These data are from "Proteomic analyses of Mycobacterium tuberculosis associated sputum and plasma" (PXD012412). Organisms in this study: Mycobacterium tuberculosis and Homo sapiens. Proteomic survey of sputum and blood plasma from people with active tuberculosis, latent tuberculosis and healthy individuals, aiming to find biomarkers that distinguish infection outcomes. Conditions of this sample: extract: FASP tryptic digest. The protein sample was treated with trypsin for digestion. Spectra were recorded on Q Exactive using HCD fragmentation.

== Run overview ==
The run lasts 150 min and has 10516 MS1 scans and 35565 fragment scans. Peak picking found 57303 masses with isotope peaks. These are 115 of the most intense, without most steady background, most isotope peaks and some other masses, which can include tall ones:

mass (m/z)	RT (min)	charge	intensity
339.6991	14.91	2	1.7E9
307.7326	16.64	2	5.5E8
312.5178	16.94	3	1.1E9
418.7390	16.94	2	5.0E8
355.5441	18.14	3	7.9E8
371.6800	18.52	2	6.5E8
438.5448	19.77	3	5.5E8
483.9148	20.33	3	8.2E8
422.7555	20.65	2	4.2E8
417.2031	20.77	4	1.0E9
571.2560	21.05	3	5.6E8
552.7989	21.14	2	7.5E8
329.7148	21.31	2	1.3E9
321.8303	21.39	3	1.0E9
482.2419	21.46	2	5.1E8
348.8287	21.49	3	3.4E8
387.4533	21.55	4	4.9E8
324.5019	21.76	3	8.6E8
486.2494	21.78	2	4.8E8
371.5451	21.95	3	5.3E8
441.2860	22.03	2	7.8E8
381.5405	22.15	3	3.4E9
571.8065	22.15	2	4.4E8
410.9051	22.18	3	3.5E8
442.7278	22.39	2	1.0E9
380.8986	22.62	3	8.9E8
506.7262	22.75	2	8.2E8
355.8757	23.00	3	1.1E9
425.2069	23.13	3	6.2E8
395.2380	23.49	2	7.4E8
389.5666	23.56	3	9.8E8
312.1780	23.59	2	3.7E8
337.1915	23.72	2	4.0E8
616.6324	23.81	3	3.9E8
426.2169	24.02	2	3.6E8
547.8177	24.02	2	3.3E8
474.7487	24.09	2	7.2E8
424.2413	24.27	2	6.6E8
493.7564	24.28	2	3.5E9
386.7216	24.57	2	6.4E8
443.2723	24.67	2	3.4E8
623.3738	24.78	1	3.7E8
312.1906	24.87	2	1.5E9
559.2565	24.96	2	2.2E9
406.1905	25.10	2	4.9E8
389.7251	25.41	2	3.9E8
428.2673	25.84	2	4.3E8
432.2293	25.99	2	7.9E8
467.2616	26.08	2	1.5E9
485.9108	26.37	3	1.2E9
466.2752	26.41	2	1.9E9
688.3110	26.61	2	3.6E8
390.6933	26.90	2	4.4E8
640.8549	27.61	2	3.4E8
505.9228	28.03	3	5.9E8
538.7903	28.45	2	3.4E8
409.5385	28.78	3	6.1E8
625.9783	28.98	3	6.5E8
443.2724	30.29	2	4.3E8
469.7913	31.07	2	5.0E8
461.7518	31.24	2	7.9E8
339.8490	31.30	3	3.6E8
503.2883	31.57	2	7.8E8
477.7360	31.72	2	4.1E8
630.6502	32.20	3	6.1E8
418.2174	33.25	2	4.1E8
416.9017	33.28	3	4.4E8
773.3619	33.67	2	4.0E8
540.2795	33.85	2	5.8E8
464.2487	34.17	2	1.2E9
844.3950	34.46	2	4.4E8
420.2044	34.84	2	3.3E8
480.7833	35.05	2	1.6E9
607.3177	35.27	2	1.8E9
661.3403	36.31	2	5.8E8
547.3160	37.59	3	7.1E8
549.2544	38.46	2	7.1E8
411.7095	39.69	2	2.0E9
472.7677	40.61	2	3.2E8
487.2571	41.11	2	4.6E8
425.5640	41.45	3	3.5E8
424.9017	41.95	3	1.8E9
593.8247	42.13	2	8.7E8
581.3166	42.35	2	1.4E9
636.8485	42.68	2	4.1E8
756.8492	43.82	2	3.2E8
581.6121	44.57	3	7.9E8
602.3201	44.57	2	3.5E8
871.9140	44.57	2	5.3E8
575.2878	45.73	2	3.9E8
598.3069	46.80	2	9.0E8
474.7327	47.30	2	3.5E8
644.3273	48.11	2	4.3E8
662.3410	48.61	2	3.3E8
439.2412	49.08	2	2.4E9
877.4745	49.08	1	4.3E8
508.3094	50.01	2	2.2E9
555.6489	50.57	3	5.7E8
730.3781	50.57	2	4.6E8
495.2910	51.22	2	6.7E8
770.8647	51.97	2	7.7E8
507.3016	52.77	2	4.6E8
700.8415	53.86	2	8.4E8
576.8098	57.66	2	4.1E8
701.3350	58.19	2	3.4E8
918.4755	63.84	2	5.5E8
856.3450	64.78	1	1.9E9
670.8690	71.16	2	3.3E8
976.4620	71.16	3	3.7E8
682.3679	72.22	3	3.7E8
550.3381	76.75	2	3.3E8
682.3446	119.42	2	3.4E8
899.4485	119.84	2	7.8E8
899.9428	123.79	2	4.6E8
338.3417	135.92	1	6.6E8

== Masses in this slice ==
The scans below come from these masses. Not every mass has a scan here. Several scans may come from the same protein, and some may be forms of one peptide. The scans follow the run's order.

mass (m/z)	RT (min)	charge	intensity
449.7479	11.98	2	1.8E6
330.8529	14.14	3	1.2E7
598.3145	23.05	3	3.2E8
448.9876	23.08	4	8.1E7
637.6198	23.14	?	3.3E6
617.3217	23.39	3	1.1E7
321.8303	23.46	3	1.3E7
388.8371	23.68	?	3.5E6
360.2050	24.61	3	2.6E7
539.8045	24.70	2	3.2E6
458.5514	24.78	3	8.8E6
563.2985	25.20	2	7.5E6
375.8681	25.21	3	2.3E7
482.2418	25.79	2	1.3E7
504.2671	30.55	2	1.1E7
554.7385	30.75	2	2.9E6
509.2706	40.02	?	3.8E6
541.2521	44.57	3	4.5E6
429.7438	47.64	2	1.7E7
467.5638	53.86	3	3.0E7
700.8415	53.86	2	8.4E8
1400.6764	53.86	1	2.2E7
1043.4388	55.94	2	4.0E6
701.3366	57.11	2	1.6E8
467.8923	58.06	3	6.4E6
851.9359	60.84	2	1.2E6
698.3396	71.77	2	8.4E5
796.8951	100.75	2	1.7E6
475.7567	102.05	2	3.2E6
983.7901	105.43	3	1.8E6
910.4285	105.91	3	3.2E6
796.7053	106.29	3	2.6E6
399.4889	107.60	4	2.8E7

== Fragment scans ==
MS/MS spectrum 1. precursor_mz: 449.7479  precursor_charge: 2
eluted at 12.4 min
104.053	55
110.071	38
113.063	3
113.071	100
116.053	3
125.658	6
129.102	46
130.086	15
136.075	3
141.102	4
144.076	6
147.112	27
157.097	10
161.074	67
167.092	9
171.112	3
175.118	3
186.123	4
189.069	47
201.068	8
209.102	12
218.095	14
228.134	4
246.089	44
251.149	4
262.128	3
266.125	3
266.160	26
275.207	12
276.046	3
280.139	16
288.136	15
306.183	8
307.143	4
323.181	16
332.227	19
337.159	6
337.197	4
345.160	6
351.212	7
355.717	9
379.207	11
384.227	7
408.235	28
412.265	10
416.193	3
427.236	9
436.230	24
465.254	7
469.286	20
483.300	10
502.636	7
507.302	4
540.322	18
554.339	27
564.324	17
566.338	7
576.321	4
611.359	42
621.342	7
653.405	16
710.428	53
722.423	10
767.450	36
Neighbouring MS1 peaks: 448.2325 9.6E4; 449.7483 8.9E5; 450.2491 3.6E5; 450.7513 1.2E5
Peptide: MGVAAH[Carbamidomethyl]KK - 0.55; else MGVAAHK[Carbamidomethyl]K - 0.15
Source protein: Protein S100-A8 (S100A8, P05109), if the peptide is right
Peaks accounted for under the best match: 161.07 -> a2+; 104.05 -> imm M; 710.43 -> y6+; 189.07 -> b2+; 129.10 -> y1-H2O+; 611.36 -> y5+; 110.07 -> imm H; 767.45 -> y7+; 147.11 -> y1+; 436.23 -> int(VAAH[Carbamidomethyl]); 469.29 -> y3+; 540.32 -> y4+; 323.18 -> int(H[Carbamidomethyl]K); 288.14 -> b3+; 130.09 -> y1-NH3+; 275.21 -> y2+; 157.10 -> int(GV); 355.72 -> y6++; 306.18 -> y5++; 384.23 -> y7++; 465.25 -> int(AAH[Carbamidomethyl]K); 337.16 -> int(AAH[Carbamidomethyl]); 228.13 -> int(GVA); 266.13 -> int(AH[Carbamidomethyl]); 171.11 -> int(VA)

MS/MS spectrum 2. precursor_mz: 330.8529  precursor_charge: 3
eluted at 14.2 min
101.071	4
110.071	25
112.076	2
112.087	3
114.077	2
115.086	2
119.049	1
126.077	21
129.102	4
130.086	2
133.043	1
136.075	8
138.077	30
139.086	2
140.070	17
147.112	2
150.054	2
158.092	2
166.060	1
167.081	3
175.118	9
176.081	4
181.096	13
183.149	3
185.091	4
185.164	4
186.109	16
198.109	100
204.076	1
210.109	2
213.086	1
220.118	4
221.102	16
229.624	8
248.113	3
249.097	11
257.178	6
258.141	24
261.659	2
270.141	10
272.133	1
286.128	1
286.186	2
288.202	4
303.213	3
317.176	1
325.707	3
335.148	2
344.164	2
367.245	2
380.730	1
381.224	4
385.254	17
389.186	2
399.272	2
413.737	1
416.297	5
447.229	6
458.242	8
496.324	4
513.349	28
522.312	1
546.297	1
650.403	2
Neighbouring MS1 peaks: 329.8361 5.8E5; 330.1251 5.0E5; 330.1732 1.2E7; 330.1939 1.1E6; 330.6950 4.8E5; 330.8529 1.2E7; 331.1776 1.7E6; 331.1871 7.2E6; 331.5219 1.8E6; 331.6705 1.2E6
Peptide: unknown

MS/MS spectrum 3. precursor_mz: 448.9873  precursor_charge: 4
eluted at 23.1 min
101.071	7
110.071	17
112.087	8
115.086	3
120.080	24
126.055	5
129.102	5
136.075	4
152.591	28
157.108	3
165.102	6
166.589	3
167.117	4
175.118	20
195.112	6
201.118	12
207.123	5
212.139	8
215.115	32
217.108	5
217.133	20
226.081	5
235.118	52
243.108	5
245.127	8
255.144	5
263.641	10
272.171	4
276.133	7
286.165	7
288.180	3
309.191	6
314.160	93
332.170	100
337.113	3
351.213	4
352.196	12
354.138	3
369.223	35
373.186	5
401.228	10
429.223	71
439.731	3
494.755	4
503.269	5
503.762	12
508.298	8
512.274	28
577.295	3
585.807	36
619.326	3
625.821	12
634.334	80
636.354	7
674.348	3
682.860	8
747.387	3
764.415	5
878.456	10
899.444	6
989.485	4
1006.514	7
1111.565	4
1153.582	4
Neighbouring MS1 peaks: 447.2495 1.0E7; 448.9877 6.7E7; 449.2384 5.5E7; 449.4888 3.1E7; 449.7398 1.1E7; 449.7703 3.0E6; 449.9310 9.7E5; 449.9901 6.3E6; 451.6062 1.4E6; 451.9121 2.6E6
Peptide: HPPPPPFQNQQRPPR - 0.99
Source protein: Proline-rich protein 4 (PRR4, Q16378)
Peaks accounted for: 332.17 -> b3+; 314.16 -> b3-H2O+; 634.33 -> y10++; 429.22 -> b4+; 235.12 -> b2+; 585.81 -> y9++; 369.22 -> y3+; 215.12 -> b4++; 512.27 -> y8++; 120.08 -> imm F; 217.13 -> int(PF-CO); 175.12 -> y1+; 110.07 -> imm H; 503.76 -> y8-NH3++; 352.20 -> y3-NH3+; 625.82 -> y10-NH3++; 263.64 -> b5++; 401.23 -> a4+; 878.46 -> y7-NH3+; 682.86 -> y11++; 245.13 -> int(PF); 508.30 -> y4-NH3+; 112.09 -> imm R-NH3; 101.07 -> imm Q; 636.35 -> y5-NH3+; 1006.51 -> y8-NH3+; 276.13 -> int(FQ); 195.11 -> int(PP); 764.42 -> y6-NH3+; 207.12 -> a2+; 243.11 -> int(QN); 255.14 -> y2-NH3+; 217.11 -> b2-H2O+; 373.19 -> int(PFQ); 1153.58 -> y9-NH3+; 351.21 -> y3-H2O+; 272.17 -> y2+; 167.12 -> int(PP-CO); 439.73 -> y7-NH3++; 577.30 -> y9-NH3++; 674.35 -> y11-NH3++; 157.11 -> y1-H2O+; 166.59 -> b3++

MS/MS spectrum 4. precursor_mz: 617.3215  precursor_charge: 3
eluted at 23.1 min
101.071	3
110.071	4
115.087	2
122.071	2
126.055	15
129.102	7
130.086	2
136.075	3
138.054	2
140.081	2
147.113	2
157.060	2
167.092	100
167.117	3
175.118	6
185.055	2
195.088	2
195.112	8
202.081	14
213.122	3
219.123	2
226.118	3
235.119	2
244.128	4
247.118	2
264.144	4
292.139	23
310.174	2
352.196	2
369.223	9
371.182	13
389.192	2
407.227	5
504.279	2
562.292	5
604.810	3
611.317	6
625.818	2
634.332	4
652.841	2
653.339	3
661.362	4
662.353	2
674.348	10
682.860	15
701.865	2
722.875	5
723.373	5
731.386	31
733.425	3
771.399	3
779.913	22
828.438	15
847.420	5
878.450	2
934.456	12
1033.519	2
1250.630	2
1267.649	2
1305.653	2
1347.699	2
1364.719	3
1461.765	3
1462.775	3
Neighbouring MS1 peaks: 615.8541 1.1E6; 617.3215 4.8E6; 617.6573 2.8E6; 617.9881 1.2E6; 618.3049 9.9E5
Compared with scan 3, the neutral mass is about 57.02 Da heavier. Recurring here: scan 3's y1+, y3+, y10++ and y11++. Shifted by that mass: that scan's b2+ to 292.14, b3+ to 389.19.
Peptide: [Carbamidomethyl]-HPPPPPFQNQQRPPR - 0.50; else H[Carbamidomethyl]PPPPPFQNQQRPPR - 0.35
Source protein: Proline-rich protein 4 (PRR4, Q16378)
Peaks accounted for under the best match: 167.09 -> a1+; 731.39 -> y12++; 292.14 -> b2+; 779.91 -> y13++; 682.86 -> y11++; 828.44 -> y14++; 371.18 -> b3-H2O+; 674.35 -> y11-NH3++; 369.22 -> y3+; 195.11 -> int(PP); 611.32 -> p-H2O+++; 175.12 -> y1+; 723.37 -> y12-NH3++ 13C; 722.88 -> y12-NH3++; 634.33 -> y10++; 264.14 -> a2+; 110.07 -> imm H; 167.12 -> int(PP-CO); 771.40 -> y13-NH3++; 1364.72 -> y11+; 101.07 -> imm Q; 1462.78 -> y12+ 13C; 1461.77 -> y12+; 195.09 -> b1+; 1250.63 -> y10-NH3+; 1347.70 -> y11-NH3+; 625.82 -> y10-NH3++; 389.19 -> b3+; 352.20 -> y3-NH3+; 878.45 -> y7-NH3+; 1267.65 -> y10+

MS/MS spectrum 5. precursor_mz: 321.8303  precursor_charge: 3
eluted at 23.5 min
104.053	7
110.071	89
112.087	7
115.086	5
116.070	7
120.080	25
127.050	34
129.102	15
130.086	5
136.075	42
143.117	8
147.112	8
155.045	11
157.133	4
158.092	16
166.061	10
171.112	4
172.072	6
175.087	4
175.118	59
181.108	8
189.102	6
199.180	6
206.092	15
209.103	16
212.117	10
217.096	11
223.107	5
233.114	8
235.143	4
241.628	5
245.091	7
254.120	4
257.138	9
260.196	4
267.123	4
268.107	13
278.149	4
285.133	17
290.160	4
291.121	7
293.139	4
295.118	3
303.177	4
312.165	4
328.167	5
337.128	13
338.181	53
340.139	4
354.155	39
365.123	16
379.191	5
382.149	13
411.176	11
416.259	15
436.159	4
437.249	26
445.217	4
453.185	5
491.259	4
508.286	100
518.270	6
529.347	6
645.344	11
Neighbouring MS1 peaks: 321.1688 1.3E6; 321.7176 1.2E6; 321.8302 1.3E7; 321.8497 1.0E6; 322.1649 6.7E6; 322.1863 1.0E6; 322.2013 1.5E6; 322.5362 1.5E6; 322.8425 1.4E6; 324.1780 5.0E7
Peptide: GNFHAVYR - 0.99
Source protein: Protein S100-A8 (S100A8, P05109)
Peaks accounted for: 508.29 -> y4+; 110.07 -> imm H; 175.12 -> y1+; 338.18 -> y2+; 136.08 -> imm Y; 437.25 -> y3+; 120.08 -> imm F; 285.13 -> int(FH); 158.09 -> y1-NH3+; 209.10 -> int(HA); 155.05 -> b2-NH3+; 645.34 -> y5+; 257.14 -> int(FH-CO); 143.12 -> int(AV-CO); 181.11 -> int(HA-CO); 112.09 -> imm R-NH3; 172.07 -> b2+; 171.11 -> int(AV); 445.22 -> y7-NH3++; 491.26 -> y4-NH3+

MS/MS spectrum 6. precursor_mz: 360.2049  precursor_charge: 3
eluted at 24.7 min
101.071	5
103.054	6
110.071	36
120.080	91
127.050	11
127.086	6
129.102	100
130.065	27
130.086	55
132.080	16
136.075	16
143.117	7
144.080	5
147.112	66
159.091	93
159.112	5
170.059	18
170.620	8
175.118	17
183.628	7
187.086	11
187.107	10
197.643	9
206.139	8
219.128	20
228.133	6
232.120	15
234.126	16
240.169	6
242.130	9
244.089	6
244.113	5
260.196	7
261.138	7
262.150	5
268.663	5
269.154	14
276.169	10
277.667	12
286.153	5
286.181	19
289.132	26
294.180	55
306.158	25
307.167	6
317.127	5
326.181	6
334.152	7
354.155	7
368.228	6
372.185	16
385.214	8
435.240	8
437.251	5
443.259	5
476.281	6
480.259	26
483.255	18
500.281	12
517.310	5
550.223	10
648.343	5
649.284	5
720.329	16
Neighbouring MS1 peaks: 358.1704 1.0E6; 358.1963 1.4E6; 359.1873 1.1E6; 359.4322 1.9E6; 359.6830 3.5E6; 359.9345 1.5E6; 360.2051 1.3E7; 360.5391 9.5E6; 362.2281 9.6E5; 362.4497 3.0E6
Peptide: KKGADVWFK - 0.99
Source protein: Protein S100-A8 (S100A8, P05109)
Peaks accounted for: 129.10 -> b2++; 159.09 -> imm W; 120.08 -> imm F; 147.11 -> y1+; 294.18 -> y2+; 130.09 -> y1-NH3+; 480.26 -> y3+; 306.16 -> int(WF-CO); 483.26 -> b5-NH3+; 372.19 -> int(KGAD); 232.12 -> y3-NH3++; 500.28 -> b5+; 276.17 -> y2-H2O+; 242.13 -> b5-NH3++; 334.15 -> int(WF); 240.17 -> b2-NH3+; 368.23 -> b4-NH3+; 286.15 -> int(VW)

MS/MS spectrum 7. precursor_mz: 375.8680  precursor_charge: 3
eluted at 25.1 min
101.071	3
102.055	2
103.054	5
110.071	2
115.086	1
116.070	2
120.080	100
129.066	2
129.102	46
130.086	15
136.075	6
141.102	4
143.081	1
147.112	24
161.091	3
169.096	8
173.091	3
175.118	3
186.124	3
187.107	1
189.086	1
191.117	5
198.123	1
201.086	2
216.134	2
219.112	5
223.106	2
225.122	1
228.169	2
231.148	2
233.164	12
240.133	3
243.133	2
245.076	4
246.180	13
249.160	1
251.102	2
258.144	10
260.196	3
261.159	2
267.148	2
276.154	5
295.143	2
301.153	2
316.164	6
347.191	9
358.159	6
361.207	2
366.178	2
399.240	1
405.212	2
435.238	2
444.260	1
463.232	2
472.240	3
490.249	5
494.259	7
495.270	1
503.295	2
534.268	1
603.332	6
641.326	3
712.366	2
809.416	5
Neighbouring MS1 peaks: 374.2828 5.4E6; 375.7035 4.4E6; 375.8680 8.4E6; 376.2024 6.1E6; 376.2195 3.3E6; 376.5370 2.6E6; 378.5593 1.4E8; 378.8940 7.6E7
Peptide: TSKPAFFAEK - 0.99
Source protein: Annexin A1 (ANXA1, P04083)
Peaks accounted for: 120.08 -> imm F; 129.10 -> y1-H2O+; 147.11 -> y1+; 130.09 -> y1-NH3+; 258.14 -> y2-H2O+; 347.19 -> y3+; 169.10 -> int(PA); 494.26 -> y4+; 316.16 -> int(PAF); 490.25 -> b9++; 276.15 -> y2+; 219.11 -> int(AF); 809.42 -> y7+; 191.12 -> int(AF-CO); 141.10 -> int(PA-CO); 161.09 -> a2+; 173.09 -> int(AE-CO); 641.33 -> y5+; 102.06 -> imm E; 267.15 -> int(FF-CO); 712.37 -> y6+; 216.13 -> int(SK); 201.09 -> int(AE); 295.14 -> int(FF); 366.18 -> int(AFF); 405.21 -> y7++; 463.23 -> int(PAFF); 198.12 -> int(SK-H2O); 534.27 -> int(PAFFA); 189.09 -> b2+; 444.26 -> int(KPAF)

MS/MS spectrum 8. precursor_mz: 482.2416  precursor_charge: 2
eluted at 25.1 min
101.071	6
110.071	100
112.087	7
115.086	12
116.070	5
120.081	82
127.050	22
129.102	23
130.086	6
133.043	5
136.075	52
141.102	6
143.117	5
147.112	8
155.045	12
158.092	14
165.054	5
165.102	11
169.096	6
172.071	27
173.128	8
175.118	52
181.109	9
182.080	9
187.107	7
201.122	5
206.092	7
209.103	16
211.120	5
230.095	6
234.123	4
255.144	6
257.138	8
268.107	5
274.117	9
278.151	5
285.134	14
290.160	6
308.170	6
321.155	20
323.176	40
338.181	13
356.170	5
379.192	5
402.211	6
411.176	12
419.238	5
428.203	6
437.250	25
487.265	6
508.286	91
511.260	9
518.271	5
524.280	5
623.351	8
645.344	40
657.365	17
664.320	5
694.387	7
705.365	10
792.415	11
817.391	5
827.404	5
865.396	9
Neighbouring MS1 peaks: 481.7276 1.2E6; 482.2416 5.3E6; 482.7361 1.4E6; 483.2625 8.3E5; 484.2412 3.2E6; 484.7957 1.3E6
Same neutral mass as scan 5, at another charge, but 2 min later. Shared peaks include that scan's b2+, y1+, y2+, y3+, y4+ and y5+.
Peptide: GNFHAVYR - 0.99
Source protein: Protein S100-A8 (S100A8, P05109)
Peaks accounted for: 110.07 -> imm H; 508.29 -> y4+; 120.08 -> imm F; 175.12 -> y1+; 136.08 -> imm Y; 645.34 -> y5+; 323.18 -> y5++; 172.07 -> b2+; 437.25 -> y3+; 321.16 -> y2-NH3+; 209.10 -> int(HA); 158.09 -> y1-NH3+; 285.13 -> int(FH); 338.18 -> y2+; 155.05 -> b2-NH3+; 792.42 -> y6+; 181.11 -> int(HA-CO); 257.14 -> int(FH-CO); 112.09 -> imm R-NH3; 308.17 -> int(HAV); 356.17 -> int(FHA); 419.24 -> y3-H2O+

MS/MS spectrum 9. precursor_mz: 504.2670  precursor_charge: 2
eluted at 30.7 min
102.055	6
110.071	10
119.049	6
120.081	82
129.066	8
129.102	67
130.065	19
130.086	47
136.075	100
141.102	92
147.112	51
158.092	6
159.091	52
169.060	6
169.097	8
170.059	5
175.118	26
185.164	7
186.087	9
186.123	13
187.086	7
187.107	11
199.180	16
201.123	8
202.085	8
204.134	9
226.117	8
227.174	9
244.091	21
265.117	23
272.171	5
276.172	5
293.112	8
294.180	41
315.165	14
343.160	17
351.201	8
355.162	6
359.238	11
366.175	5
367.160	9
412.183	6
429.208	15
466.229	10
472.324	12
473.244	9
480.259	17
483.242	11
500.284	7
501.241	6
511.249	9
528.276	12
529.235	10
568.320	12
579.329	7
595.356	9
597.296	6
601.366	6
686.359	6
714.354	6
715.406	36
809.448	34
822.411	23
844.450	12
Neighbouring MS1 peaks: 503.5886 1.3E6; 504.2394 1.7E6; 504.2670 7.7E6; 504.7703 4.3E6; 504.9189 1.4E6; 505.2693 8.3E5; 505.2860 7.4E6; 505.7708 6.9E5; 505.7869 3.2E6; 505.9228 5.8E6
Peptide: [Carbamidomethyl]-KGADVWFK - 0.50; else K[Carbamidomethyl]GADVWFK - 0.25
Source protein: Protein S100-A8 (S100A8, P05109), if the peptide is right
Peaks accounted for under the best match: 120.08 -> imm F; 129.10 -> y1-H2O+; 159.09 -> imm W; 147.11 -> y1+; 130.09 -> y1-NH3+; 294.18 -> y2+; 822.41 -> y7+; 244.09 -> int(GAD); 480.26 -> y3+; 343.16 -> int(GADV); 429.21 -> b4+; 186.12 -> b1+; 528.28 -> b5+; 511.25 -> b5-NH3+; 226.12 -> b2-NH3+; 579.33 -> y4+; 500.28 -> a5+; 412.18 -> b4-NH3+; 686.36 -> a6+; 714.35 -> b6+; 276.17 -> y2-H2O+

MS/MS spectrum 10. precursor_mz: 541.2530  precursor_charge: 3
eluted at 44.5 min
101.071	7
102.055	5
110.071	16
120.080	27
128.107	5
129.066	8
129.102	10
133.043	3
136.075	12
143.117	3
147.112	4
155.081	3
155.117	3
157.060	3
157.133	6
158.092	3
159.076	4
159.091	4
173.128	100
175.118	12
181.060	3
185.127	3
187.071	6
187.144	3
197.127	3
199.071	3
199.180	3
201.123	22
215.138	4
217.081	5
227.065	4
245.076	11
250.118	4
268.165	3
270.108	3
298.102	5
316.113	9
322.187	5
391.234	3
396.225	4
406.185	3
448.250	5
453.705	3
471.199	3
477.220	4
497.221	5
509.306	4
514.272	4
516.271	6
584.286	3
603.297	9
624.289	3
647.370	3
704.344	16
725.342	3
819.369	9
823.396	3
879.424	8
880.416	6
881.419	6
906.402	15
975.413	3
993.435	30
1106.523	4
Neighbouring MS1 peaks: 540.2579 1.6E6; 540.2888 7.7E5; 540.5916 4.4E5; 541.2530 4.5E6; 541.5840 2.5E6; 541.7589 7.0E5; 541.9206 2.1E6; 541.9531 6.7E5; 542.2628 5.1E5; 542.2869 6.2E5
Peptide: SLEDALSSDTSGHFR - 0.99
Source protein: Annexin A6 (ANXA6, P08133)
Peaks accounted for: 173.13 -> a2+; 993.44 -> y9+; 120.08 -> imm F; 201.12 -> b2+; 704.34 -> y6+; 110.07 -> imm H; 906.40 -> y8+; 175.12 -> y1+; 245.08 -> int(ED); 819.37 -> y7+; 316.11 -> int(EDA); 603.30 -> y5+; 157.13 -> int(AL-CO); 187.07 -> int(DA); 516.27 -> y4+; 102.06 -> imm E; 497.22 -> y9++; 298.10 -> int(EDA-H2O); 217.08 -> int(DT); 322.19 -> y2+; 227.07 -> int(ED-H2O); 1106.52 -> y10+; 159.08 -> int(DA-CO); 453.71 -> y8++; 199.07 -> int(DT-H2O); 158.09 -> y1-NH3+; 185.13 -> int(AL)
Looks chimeric with: QC[Carbamidomethyl]SILHGPTFAAC[Carbamidomethyl]R, 3+, precursor 539.92. Ions: 406.19 -> y3+; 477.22 -> y4+; 624.29 -> y5+; 725.34 -> y6+

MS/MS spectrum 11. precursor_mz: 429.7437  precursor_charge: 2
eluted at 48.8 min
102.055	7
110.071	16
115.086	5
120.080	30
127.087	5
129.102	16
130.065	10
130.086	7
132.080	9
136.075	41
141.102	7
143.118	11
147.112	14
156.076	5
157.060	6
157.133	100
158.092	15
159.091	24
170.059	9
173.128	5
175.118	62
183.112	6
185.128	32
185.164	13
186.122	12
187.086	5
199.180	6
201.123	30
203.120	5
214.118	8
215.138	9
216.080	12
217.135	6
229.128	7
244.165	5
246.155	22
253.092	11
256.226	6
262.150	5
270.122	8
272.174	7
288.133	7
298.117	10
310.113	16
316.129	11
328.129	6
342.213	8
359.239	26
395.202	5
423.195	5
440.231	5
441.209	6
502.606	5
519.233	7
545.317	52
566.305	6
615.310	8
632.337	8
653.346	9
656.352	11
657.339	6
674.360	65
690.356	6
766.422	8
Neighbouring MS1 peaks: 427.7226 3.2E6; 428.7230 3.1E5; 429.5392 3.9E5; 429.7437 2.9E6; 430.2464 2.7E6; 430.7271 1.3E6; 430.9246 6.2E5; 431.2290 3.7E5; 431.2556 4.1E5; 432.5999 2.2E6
Peptide: ALEWLAR - 0.99
Source protein: Immunoglobulin mu heavy chain (P0DOX6) (or a close relative)
Peaks accounted for: 157.13 -> a2+; 674.36 -> y5+; 175.12 -> y1+; 545.32 -> y4+; 185.13 -> b2+; 359.24 -> y3+; 159.09 -> imm W; 246.16 -> y2+; 158.09 -> y1-NH3+; 316.13 -> int(EW); 656.35 -> y5-H2O+; 298.12 -> int(EW-H2O); 342.21 -> y3-NH3+; 102.06 -> imm E; 288.13 -> int(EW-CO); 229.13 -> y2-NH3+; 657.34 -> y5-NH3+

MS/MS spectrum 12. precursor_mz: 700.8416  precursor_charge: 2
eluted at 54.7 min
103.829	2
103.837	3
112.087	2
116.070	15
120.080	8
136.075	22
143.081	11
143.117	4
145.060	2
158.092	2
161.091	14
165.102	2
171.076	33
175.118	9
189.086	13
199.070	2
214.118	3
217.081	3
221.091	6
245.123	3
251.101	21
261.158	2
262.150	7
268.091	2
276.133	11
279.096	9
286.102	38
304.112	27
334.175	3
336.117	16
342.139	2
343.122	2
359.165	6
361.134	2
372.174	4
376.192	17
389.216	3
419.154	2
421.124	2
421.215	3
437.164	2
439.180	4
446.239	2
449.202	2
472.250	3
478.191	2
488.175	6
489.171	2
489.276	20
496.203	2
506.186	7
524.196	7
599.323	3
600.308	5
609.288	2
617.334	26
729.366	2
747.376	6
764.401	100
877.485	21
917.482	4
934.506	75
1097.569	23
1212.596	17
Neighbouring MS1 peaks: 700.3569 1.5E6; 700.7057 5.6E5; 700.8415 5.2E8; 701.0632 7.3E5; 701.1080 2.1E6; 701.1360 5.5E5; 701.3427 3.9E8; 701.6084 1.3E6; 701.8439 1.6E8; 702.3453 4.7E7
Peptide: STDYGIFQINSR - 0.99
Source protein: Lysozyme C (LYZ, P61626)
Peaks accounted for: 764.40 -> y6+; 934.51 -> y8+; 286.10 -> b3-H2O+; 171.08 -> b2-H2O+; 304.11 -> b3+; 617.33 -> y5+; 1097.57 -> y9+; 136.08 -> imm Y; 877.49 -> y7+; 251.10 -> int(DY-CO); 489.28 -> y4+; 1212.60 -> y10+; 376.19 -> y3+; 336.12 -> int(DYG); 161.09 -> a2+; 189.09 -> b2+; 276.13 -> int(FQ); 279.10 -> int(DY); 175.12 -> y1+; 120.08 -> imm F; 524.20 -> b5+; 262.15 -> y2+; 506.19 -> b5-H2O+; 359.17 -> y3-NH3+; 747.38 -> y6-NH3+; 221.09 -> int(YG); 600.31 -> y5-NH3+; 917.48 -> y8-NH3+; 217.08 -> int(TD); 389.22 -> int(IFQ); 245.12 -> y2-NH3+; 334.18 -> int(YGI); 472.25 -> y4-NH3+; 599.32 -> y5-H2O+; 158.09 -> y1-NH3+; 261.16 -> int(IF); 199.07 -> int(TD-H2O); 446.24 -> int(GIFQ); 437.16 -> int(TDYG); 496.20 -> a5+; 449.20 -> int(DYGI); 112.09 -> imm R-NH3

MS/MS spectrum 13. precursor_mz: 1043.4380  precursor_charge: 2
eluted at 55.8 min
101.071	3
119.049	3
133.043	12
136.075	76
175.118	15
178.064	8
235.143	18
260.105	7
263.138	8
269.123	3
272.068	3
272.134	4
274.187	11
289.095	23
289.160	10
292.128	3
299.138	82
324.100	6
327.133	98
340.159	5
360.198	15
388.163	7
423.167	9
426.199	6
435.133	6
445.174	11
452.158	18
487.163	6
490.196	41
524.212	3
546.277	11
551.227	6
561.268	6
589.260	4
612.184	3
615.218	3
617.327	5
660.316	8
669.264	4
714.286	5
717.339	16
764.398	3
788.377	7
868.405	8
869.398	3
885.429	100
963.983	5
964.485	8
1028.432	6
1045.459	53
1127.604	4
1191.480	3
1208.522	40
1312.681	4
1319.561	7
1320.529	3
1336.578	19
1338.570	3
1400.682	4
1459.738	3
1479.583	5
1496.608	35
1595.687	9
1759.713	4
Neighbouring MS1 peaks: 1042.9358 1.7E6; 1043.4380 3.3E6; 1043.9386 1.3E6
Peptide: unidentified

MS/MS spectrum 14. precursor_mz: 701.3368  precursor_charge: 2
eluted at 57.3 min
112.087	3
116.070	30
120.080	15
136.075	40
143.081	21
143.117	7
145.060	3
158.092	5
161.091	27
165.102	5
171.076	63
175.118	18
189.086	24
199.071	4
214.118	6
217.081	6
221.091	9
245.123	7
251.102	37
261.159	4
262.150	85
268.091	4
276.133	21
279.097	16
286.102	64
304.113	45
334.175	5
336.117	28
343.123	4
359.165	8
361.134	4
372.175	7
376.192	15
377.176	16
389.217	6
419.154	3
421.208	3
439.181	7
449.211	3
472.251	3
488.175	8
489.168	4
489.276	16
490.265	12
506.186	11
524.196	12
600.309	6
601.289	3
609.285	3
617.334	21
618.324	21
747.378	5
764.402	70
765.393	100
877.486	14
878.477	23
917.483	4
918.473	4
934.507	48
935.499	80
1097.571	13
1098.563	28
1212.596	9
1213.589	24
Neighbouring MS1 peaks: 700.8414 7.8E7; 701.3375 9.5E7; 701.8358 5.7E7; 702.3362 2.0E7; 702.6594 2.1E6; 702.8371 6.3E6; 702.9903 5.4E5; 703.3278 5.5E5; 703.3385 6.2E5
Peptide: STDYGIFQINSR picked at isotope +1 - 0.80; else STDYGIFQIN[Deamidated]SR - 0.05
Source protein: Lysozyme C (LYZ, P61626)
Peaks accounted for under the best match: 262.15 -> y2+; 764.40 -> y6+; 286.10 -> b3-H2O+; 171.08 -> b2-H2O+; 934.51 -> y8+; 304.11 -> b3+; 136.08 -> imm Y; 251.10 -> int(DY-CO); 336.12 -> int(DYG); 161.09 -> a2+; 189.09 -> b2+; 1213.59 -> y10+ 13C; 617.33 -> y5+; 276.13 -> int(FQ); 175.12 -> y1+; 279.10 -> int(DY); 489.28 -> y4+; 376.19 -> y3+; 120.08 -> imm F; 877.49 -> y7+; 1097.57 -> y9+; 524.20 -> b5+; 506.19 -> b5-H2O+; 1212.60 -> y10+; 221.09 -> int(YG); 359.17 -> y3-NH3+; 245.12 -> y2-NH3+; 217.08 -> int(TD); 600.31 -> y5-NH3+; 389.22 -> int(IFQ); 158.09 -> y1-NH3+; 334.18 -> int(YGI); 747.38 -> y6-NH3+; 917.48 -> y8-NH3+; 199.07 -> int(TD-H2O); 261.16 -> int(IF); 472.25 -> y4-NH3+; 112.09 -> imm R-NH3

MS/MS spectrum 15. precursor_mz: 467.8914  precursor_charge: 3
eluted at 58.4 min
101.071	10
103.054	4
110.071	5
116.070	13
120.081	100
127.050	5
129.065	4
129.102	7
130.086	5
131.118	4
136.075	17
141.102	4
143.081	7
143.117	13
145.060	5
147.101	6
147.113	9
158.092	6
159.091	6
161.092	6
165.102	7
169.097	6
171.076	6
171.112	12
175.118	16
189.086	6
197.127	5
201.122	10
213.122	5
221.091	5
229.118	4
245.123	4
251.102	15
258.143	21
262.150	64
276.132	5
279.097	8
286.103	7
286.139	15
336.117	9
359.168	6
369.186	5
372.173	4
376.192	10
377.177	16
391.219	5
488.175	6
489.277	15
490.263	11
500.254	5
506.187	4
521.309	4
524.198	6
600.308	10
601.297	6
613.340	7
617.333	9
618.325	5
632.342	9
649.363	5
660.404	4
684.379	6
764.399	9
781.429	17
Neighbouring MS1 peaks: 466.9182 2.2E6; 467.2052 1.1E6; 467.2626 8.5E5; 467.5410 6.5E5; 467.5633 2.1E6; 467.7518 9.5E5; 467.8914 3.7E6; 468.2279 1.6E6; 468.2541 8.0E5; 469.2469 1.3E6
Relative to scan 12, the neutral mass is about 0.98 Da heavier. The peaks in common include scan 12's b2+, b5+, y1+ and y2+. Shifted by that mass: that scan's y3+ to 377.18, y4+ to 490.26, y5+ to 618.33.
Peptide: STDYGIFQIN[Deamidated]SR - 0.85
Source protein: Lysozyme C (LYZ, P61626)
Peaks accounted for: 120.08 -> imm F; 262.15 -> y2+; 136.08 -> imm Y; 377.18 -> y3+; 175.12 -> y1+; 251.10 -> int(DY-CO); 143.12 -> int(GI-CO); 171.11 -> int(GI); 490.26 -> y4+; 101.07 -> imm Q; 600.31 -> y5-H2O+; 201.12 -> int(IN[Deamidated]-CO); 336.12 -> int(DYG); 279.10 -> int(DY); 286.10 -> b3-H2O+; 158.09 -> y1-NH3+; 524.20 -> b5+; 171.08 -> b2-H2O+; 601.30 -> y5-NH3+; 359.17 -> y3-H2O+; 161.09 -> a2+; 189.09 -> b2+; 221.09 -> int(YG); 276.13 -> int(FQ); 618.33 -> y5+; 245.12 -> y2-NH3+; 506.19 -> b5-H2O+; 229.12 -> int(IN[Deamidated])

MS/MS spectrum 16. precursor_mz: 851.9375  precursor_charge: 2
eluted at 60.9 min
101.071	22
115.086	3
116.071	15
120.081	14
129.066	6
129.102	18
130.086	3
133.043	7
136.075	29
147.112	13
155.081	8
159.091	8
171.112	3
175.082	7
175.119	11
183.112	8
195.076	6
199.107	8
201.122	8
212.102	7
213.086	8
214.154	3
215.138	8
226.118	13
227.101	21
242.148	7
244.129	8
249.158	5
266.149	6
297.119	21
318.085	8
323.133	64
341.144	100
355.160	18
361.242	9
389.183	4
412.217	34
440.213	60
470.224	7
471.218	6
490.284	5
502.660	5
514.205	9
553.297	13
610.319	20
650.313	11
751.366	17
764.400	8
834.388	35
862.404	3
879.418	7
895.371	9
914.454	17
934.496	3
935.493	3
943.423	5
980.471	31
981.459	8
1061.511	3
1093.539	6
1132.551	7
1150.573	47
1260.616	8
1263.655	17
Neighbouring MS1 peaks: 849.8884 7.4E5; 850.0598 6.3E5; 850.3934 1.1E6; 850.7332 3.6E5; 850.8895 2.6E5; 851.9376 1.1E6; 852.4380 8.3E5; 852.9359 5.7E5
Peptide: [Gln->pyro-Glu]-QTQVLGLTQTC[Carbamidomethyl]ETLK - 0.99
Source protein: Integrin alpha-M (ITGAM, P11215)
Peaks accounted for: 341.14 -> b3+; 323.13 -> b3-H2O+; 440.21 -> b4+; 1150.57 -> y10+; 412.22 -> a4+; 980.47 -> y8+; 101.07 -> imm Q; 610.32 -> b6+; 129.10 -> y1-H2O+; 1263.66 -> y11+; 751.37 -> y6+; 553.30 -> b5+; 147.11 -> y1+; 650.31 -> y5+; 361.24 -> y3+; 213.09 -> b2+; 215.14 -> int(LT); 1132.55 -> y10-H2O+; 133.04 -> imm C(cam); 879.42 -> y7+; 1093.54 -> y9+; 195.08 -> b2-H2O+; 490.28 -> y4+; 935.49 -> b9-H2O+ 13C; 130.09 -> y1-NH3+; 934.50 -> b9-H2O+; 862.40 -> y7-NH3+; 171.11 -> int(LG)

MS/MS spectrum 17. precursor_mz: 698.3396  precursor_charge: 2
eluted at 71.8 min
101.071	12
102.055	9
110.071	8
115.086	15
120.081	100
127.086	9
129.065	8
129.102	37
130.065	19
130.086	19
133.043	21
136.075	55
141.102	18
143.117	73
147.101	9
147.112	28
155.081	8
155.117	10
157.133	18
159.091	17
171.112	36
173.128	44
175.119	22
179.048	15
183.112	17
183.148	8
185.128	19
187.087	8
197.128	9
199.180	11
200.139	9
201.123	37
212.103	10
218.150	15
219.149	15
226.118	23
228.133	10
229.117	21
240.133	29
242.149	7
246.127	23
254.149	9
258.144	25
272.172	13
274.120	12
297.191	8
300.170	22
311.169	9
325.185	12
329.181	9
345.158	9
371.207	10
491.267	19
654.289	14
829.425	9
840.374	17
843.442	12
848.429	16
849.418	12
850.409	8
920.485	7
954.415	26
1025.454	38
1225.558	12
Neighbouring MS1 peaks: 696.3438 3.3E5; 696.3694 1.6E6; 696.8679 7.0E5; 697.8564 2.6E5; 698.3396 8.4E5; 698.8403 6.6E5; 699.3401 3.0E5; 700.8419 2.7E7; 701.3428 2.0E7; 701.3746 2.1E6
Peptide: GISLANWM[Dioxidation]C[Carbamidomethyl]LAK - 0.80; else GISLANW[Dioxidation]MC[Carbamidomethyl]LAK - 0.10
Source protein: Lysozyme C (LYZ, P61626)
Peaks accounted for under the best match: 143.12 -> a2+; 1025.45 -> y8+; 129.10 -> y1-H2O+; 201.12 -> y2-NH3+; 171.11 -> b2+; 240.13 -> b3-H2O+; 147.11 -> y1+; 954.42 -> y7+; 258.14 -> b3+; 133.04 -> imm C(cam); 491.27 -> y4+; 130.09 -> y1-NH3+; 159.09 -> imm W; 840.37 -> y6+; 218.15 -> y2+; 654.29 -> y5+; 1225.56 -> y10+; 200.14 -> y2-H2O+; 345.16 -> int(C[Carbamidomethyl]LA)

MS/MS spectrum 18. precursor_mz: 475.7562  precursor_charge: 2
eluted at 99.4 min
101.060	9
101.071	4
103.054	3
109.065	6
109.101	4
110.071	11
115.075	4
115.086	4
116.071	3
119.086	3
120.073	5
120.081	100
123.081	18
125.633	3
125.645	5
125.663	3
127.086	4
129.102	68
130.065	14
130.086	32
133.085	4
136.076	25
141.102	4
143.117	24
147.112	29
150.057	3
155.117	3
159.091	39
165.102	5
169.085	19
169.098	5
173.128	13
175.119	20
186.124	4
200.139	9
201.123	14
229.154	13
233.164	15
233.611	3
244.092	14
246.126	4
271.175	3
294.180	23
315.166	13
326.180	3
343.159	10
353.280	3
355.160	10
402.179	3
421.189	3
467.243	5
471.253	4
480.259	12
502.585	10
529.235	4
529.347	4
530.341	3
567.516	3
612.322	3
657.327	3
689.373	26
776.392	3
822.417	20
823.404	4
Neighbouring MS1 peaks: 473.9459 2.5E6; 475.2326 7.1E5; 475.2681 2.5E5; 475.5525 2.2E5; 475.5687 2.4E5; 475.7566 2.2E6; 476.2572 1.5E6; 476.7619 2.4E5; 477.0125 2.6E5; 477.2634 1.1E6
Compared with scan 6, this peptide measures about 128.10 Da lighter. Recurring here: scan 6's y1+, y2+ and y3+.
Peptide: KGADVWFK - 0.99
Source protein: Protein S100-A8 (S100A8, P05109)
Peaks accounted for: 120.08 -> imm F; 129.10 -> y1-H2O+; 159.09 -> imm W; 130.09 -> y1-NH3+; 147.11 -> y1+; 294.18 -> y2+; 822.42 -> y7+; 244.09 -> int(GAD); 480.26 -> y3+; 343.16 -> int(GADV); 355.16 -> b4-NH3+; 467.24 -> p-NH3++; 169.10 -> b2-NH3+; 186.12 -> b2+; 471.25 -> b5+; 657.33 -> b6+

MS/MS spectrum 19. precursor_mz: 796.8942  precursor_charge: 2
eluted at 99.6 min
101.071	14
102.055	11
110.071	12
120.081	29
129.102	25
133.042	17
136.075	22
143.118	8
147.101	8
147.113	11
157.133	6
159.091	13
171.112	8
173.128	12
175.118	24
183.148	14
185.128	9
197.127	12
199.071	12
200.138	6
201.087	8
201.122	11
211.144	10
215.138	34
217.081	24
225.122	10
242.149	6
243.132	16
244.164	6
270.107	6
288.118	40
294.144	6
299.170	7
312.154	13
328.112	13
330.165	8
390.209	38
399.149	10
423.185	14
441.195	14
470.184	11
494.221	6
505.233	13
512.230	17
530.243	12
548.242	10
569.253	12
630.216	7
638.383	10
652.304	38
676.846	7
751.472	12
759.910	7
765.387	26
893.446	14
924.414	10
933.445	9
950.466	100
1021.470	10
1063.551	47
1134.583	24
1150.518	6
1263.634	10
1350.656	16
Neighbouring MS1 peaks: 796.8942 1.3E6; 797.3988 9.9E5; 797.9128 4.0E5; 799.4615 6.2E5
Peptide: ELSEALGQIFDSQR - 0.99
Source protein: Galectin-3-binding protein (LGALS3BP, Q08380)
Peaks accounted for: 950.47 -> y8+; 1063.55 -> y9+; 288.12 -> int(SEA); 390.21 -> y3+; 652.30 -> y5+; 215.14 -> a2+; 120.08 -> imm F; 765.39 -> y6+; 175.12 -> y1+; 217.08 -> int(SE); 1134.58 -> y10+; 512.23 -> b5-H2O+; 1350.66 -> y12+; 243.13 -> b2+; 441.20 -> b4-H2O+; 101.07 -> imm Q; 893.45 -> y7+; 312.15 -> b3-H2O+; 505.23 -> y4+; 173.13 -> int(LS-CO); 530.24 -> b5+; 199.07 -> int(SE-H2O); 102.06 -> a1+; 201.12 -> int(LS); 1263.63 -> y11+; 225.12 -> b2-H2O+; 185.13 -> int(AL); 933.45 -> y8-NH3+; 171.11 -> int(LG); 330.17 -> b3+; 143.12 -> int(LG-CO); 201.09 -> int(EA); 299.17 -> int(LGQ); 242.15 -> int(QI); 157.13 -> int(AL-CO); 270.11 -> int(SEA-H2O)

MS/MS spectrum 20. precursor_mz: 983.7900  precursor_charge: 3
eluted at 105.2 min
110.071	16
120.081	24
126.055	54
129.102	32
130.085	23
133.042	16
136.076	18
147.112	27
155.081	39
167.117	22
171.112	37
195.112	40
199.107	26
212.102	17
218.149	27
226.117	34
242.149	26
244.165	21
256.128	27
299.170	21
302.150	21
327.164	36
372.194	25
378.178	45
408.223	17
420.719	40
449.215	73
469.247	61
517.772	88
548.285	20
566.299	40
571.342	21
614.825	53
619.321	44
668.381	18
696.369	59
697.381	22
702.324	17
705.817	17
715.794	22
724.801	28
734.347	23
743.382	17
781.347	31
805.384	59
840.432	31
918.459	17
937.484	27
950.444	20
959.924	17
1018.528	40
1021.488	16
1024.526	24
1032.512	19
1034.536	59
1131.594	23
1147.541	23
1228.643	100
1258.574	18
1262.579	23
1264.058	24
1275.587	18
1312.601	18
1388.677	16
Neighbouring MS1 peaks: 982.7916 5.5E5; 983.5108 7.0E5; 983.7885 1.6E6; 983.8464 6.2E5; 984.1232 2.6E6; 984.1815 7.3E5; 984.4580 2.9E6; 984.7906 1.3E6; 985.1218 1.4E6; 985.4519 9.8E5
Peptide: no peptide assigned

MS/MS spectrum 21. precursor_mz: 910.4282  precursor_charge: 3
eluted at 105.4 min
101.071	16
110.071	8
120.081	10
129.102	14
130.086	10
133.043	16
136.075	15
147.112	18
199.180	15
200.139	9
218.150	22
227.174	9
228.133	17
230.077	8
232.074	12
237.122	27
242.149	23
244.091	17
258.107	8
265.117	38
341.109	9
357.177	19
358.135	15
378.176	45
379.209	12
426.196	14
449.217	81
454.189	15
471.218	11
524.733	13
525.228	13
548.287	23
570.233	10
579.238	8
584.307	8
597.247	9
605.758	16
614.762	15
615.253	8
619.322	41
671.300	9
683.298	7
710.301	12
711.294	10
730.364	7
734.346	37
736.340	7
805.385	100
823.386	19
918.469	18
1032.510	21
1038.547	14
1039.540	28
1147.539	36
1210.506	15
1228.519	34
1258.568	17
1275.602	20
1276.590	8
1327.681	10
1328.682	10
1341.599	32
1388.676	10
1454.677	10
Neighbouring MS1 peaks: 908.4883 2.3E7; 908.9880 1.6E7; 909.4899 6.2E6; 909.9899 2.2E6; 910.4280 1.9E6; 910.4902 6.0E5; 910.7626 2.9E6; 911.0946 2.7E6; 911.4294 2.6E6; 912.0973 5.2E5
Peptide: GAVNAC[Carbamidomethyl]HLSC[Carbamidomethyl]SALLQDNIADAVAC[Carbamidomethyl]AK - 0.99
Source protein: Lysozyme C (LYZ, P61626)
Peaks accounted for: 805.39 -> y8+; 449.22 -> y4+; 378.18 -> y3+; 619.32 -> y6+; 734.35 -> y7+; 1147.54 -> y11+; 1228.52 -> b12+; 1341.60 -> b13+; 242.15 -> int(LQ); 548.29 -> y5+; 218.15 -> y2+; 1032.51 -> y10+; 1275.60 -> y12+; 823.39 -> b8+; 357.18 -> int(LQD); 918.47 -> y9+; 147.11 -> y1+; 1258.57 -> y12-NH3+; 244.09 -> int(QD); 228.13 -> b3+; 101.07 -> a2+; 605.76 -> b12-H2O++; 133.04 -> imm C(cam); 1210.51 -> b12-H2O+; 199.18 -> int(LL-CO); 358.14 -> int(QDN); 614.76 -> b12++; 129.10 -> y1-H2O+; 232.07 -> int(AC[Carbamidomethyl]); 710.30 -> b7+; 471.22 -> int(LQDN); 130.09 -> y1-NH3+; 1454.68 -> b14+; 1388.68 -> y13+; 570.23 -> b11-H2O++; 671.30 -> b13++; 200.14 -> a3+; 227.17 -> int(LL); 110.07 -> imm H; 258.11 -> int(ADA); 230.08 -> int(DN); 579.24 -> b11++

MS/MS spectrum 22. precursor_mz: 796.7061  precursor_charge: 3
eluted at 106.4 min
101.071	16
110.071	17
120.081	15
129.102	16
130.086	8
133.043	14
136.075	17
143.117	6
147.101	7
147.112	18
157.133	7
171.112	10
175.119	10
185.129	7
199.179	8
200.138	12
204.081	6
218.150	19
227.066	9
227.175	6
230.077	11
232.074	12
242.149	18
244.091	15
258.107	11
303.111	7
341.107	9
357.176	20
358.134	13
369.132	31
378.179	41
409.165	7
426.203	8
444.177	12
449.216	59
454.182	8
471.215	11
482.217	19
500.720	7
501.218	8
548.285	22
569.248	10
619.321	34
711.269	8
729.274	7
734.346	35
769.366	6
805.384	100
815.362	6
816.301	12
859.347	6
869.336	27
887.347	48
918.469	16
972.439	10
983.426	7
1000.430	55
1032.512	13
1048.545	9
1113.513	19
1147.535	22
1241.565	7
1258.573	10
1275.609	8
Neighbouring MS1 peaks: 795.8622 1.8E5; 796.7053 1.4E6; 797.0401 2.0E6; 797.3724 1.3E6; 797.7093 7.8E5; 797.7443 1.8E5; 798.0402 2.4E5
Relative to scan 21, this peptide measures about 341.17 Da lighter. Recurring here: that scan's y4+, y5+, y6+, y7+, y8+, y9+, y10+ and y11+. Moved by the same mass, divided by the ion's charge: scan 21's b7+ to 369.13 (b3+ here), b8+ to 482.22 (b4+ here), b12+ to 887.35 (b8+ here), b12++ to 444.18 (b8++ here), b13+ to 1000.43 (b9+ here).
Peptide: AC[Carbamidomethyl]HLSC[Carbamidomethyl]SALLQDNIADAVAC[Carbamidomethyl]AK - 0.99
Source protein: Lysozyme C (LYZ, P61626)
Peaks accounted for: 805.38 -> y8+; 449.22 -> y4+; 1000.43 -> b9+; 887.35 -> b8+; 378.18 -> y3+; 734.35 -> y7+; 619.32 -> y6+; 369.13 -> b3+; 869.34 -> b8-H2O+; 548.29 -> y5+; 1147.54 -> y11+; 357.18 -> int(LQD); 218.15 -> y2+; 1113.51 -> b10+; 482.22 -> b4+; 147.11 -> y1+; 242.15 -> int(LQ); 110.07 -> imm H; 101.07 -> imm Q; 129.10 -> y1-H2O+; 918.47 -> y9+; 244.09 -> int(QD); 133.04 -> imm C(cam); 358.13 -> int(QDN); 1032.51 -> y10+; 444.18 -> b8++; 200.14 -> y2-H2O+; 232.07 -> b2+; 230.08 -> int(DN); 258.11 -> int(ADA); 471.22 -> int(LQDN); 972.44 -> a9+; 569.25 -> b5+; 1258.57 -> y12-NH3+; 171.11 -> int(AV); 199.18 -> int(LL-CO); 130.09 -> y1-NH3+; 711.27 -> b6-H2O+; 501.22 -> b9++ 13C; 729.27 -> b6+; 303.11 -> int(AC[Carbamidomethyl]A); 185.13 -> int(AL); 500.72 -> b9++; 1241.57 -> b11+; 157.13 -> int(AL-CO); 227.18 -> int(LL); 859.35 -> a8+; 204.08 -> a2+; 143.12 -> int(AV-CO)

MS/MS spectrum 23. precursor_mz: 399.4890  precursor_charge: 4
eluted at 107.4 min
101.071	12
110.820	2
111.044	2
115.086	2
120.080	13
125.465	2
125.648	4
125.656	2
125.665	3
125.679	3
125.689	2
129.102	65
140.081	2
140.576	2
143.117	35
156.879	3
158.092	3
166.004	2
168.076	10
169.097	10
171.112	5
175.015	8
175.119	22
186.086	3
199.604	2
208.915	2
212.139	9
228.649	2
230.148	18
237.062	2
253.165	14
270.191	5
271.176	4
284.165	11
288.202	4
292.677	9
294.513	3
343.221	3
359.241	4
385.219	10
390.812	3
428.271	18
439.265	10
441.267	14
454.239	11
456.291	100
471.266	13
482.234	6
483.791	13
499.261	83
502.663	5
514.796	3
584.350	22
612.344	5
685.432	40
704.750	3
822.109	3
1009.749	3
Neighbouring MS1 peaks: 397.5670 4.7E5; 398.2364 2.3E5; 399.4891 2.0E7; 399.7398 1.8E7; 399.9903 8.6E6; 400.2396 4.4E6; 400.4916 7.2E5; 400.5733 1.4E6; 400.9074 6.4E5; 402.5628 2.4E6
Peptide: LRDNIQGITKPAIR - 0.99
Source protein: Histone H4 (H4C1, P62805)
Peaks accounted for: 456.29 -> y4+; 499.26 -> b4+; 685.43 -> y6+; 143.12 -> int(GI-CO); 175.12 -> y1+; 584.35 -> a5+; 230.15 -> int(TK); 428.27 -> y8++; 253.17 -> b2-NH3+; 471.27 -> a4+; 483.79 -> y9-NH3++; 101.07 -> imm Q; 169.10 -> int(PA); 385.22 -> b3+; 439.27 -> y4-NH3+; 212.14 -> int(TK-H2O); 482.23 -> b4-NH3+; 612.34 -> b5+; 270.19 -> b2+; 171.11 -> int(GI); 359.24 -> y3+; 271.18 -> y2-NH3+; 288.20 -> y2+; 186.09 -> int(QG); 343.22 -> y6++; 158.09 -> y1-NH3+; 228.65 -> y4++

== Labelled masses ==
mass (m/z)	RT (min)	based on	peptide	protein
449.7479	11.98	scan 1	MGVAAH[Carbamidomethyl]KK (uncertain)	S100A8, if the peptide is right
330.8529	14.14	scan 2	no label	-
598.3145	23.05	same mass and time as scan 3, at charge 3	HPPPPPFQNQQRPPR	PRR4
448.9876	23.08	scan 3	HPPPPPFQNQQRPPR	PRR4
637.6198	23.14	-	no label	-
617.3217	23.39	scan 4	[Carbamidomethyl]-HPPPPPFQNQQRPPR (site uncertain)	PRR4
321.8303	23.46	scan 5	GNFHAVYR	S100A8
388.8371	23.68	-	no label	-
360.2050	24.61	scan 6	KKGADVWFK	S100A8
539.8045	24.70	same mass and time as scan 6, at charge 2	KKGADVWFK	S100A8
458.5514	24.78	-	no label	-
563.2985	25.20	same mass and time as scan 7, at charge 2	TSKPAFFAEK	ANXA1
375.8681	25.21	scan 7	TSKPAFFAEK	ANXA1
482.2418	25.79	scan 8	GNFHAVYR	S100A8
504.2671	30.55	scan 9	[Carbamidomethyl]-KGADVWFK (only a guess)	S100A8, if the peptide is right
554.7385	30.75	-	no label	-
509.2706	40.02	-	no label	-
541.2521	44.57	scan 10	SLEDALSSDTSGHFR	ANXA6
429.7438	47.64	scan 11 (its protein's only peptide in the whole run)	ALEWLAR	Immunoglobulin mu heavy chain (P0DOX6) (or a close relative) (rests on one peptide)
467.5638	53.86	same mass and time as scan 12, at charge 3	STDYGIFQINSR	LYZ
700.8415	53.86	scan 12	STDYGIFQINSR	LYZ
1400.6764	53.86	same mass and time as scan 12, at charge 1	STDYGIFQINSR	LYZ
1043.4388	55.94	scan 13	no label	-
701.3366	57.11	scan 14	STDYGIFQINSR picked at isotope +1 (modification uncertain)	LYZ
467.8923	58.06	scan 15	STDYGIFQIN[Deamidated]SR	LYZ
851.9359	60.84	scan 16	[Gln->pyro-Glu]-QTQVLGLTQTC[Carbamidomethyl]ETLK	ITGAM
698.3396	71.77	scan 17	GISLANWM[Dioxidation]C[Carbamidomethyl]LAK (site uncertain)	LYZ
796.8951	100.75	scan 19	ELSEALGQIFDSQR	LGALS3BP
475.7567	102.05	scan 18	KGADVWFK	S100A8
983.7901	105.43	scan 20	no label	-
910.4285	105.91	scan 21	GAVNAC[Carbamidomethyl]HLSC[Carbamidomethyl]SALLQDNIADAVAC[Carbamidomethyl]AK	LYZ
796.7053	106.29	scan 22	AC[Carbamidomethyl]HLSC[Carbamidomethyl]SALLQDNIADAVAC[Carbamidomethyl]AK	LYZ
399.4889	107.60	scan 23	LRDNIQGITKPAIR	H4C1

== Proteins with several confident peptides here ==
- Scans 5, 6, 8 and 18: 3 peptides of Protein S100-A8 (S100A8, P05109). These scans cover residues 24-31 and 48-56 of its 93 residues. Scans 1 and 9 may belong here too.
- Scans 12, 14, 15, 17, 21 and 22: 4 peptides of Lysozyme C (LYZ, P61626). These scans cover residues 40-51, 69-80 and 90-115 of its 148 residues.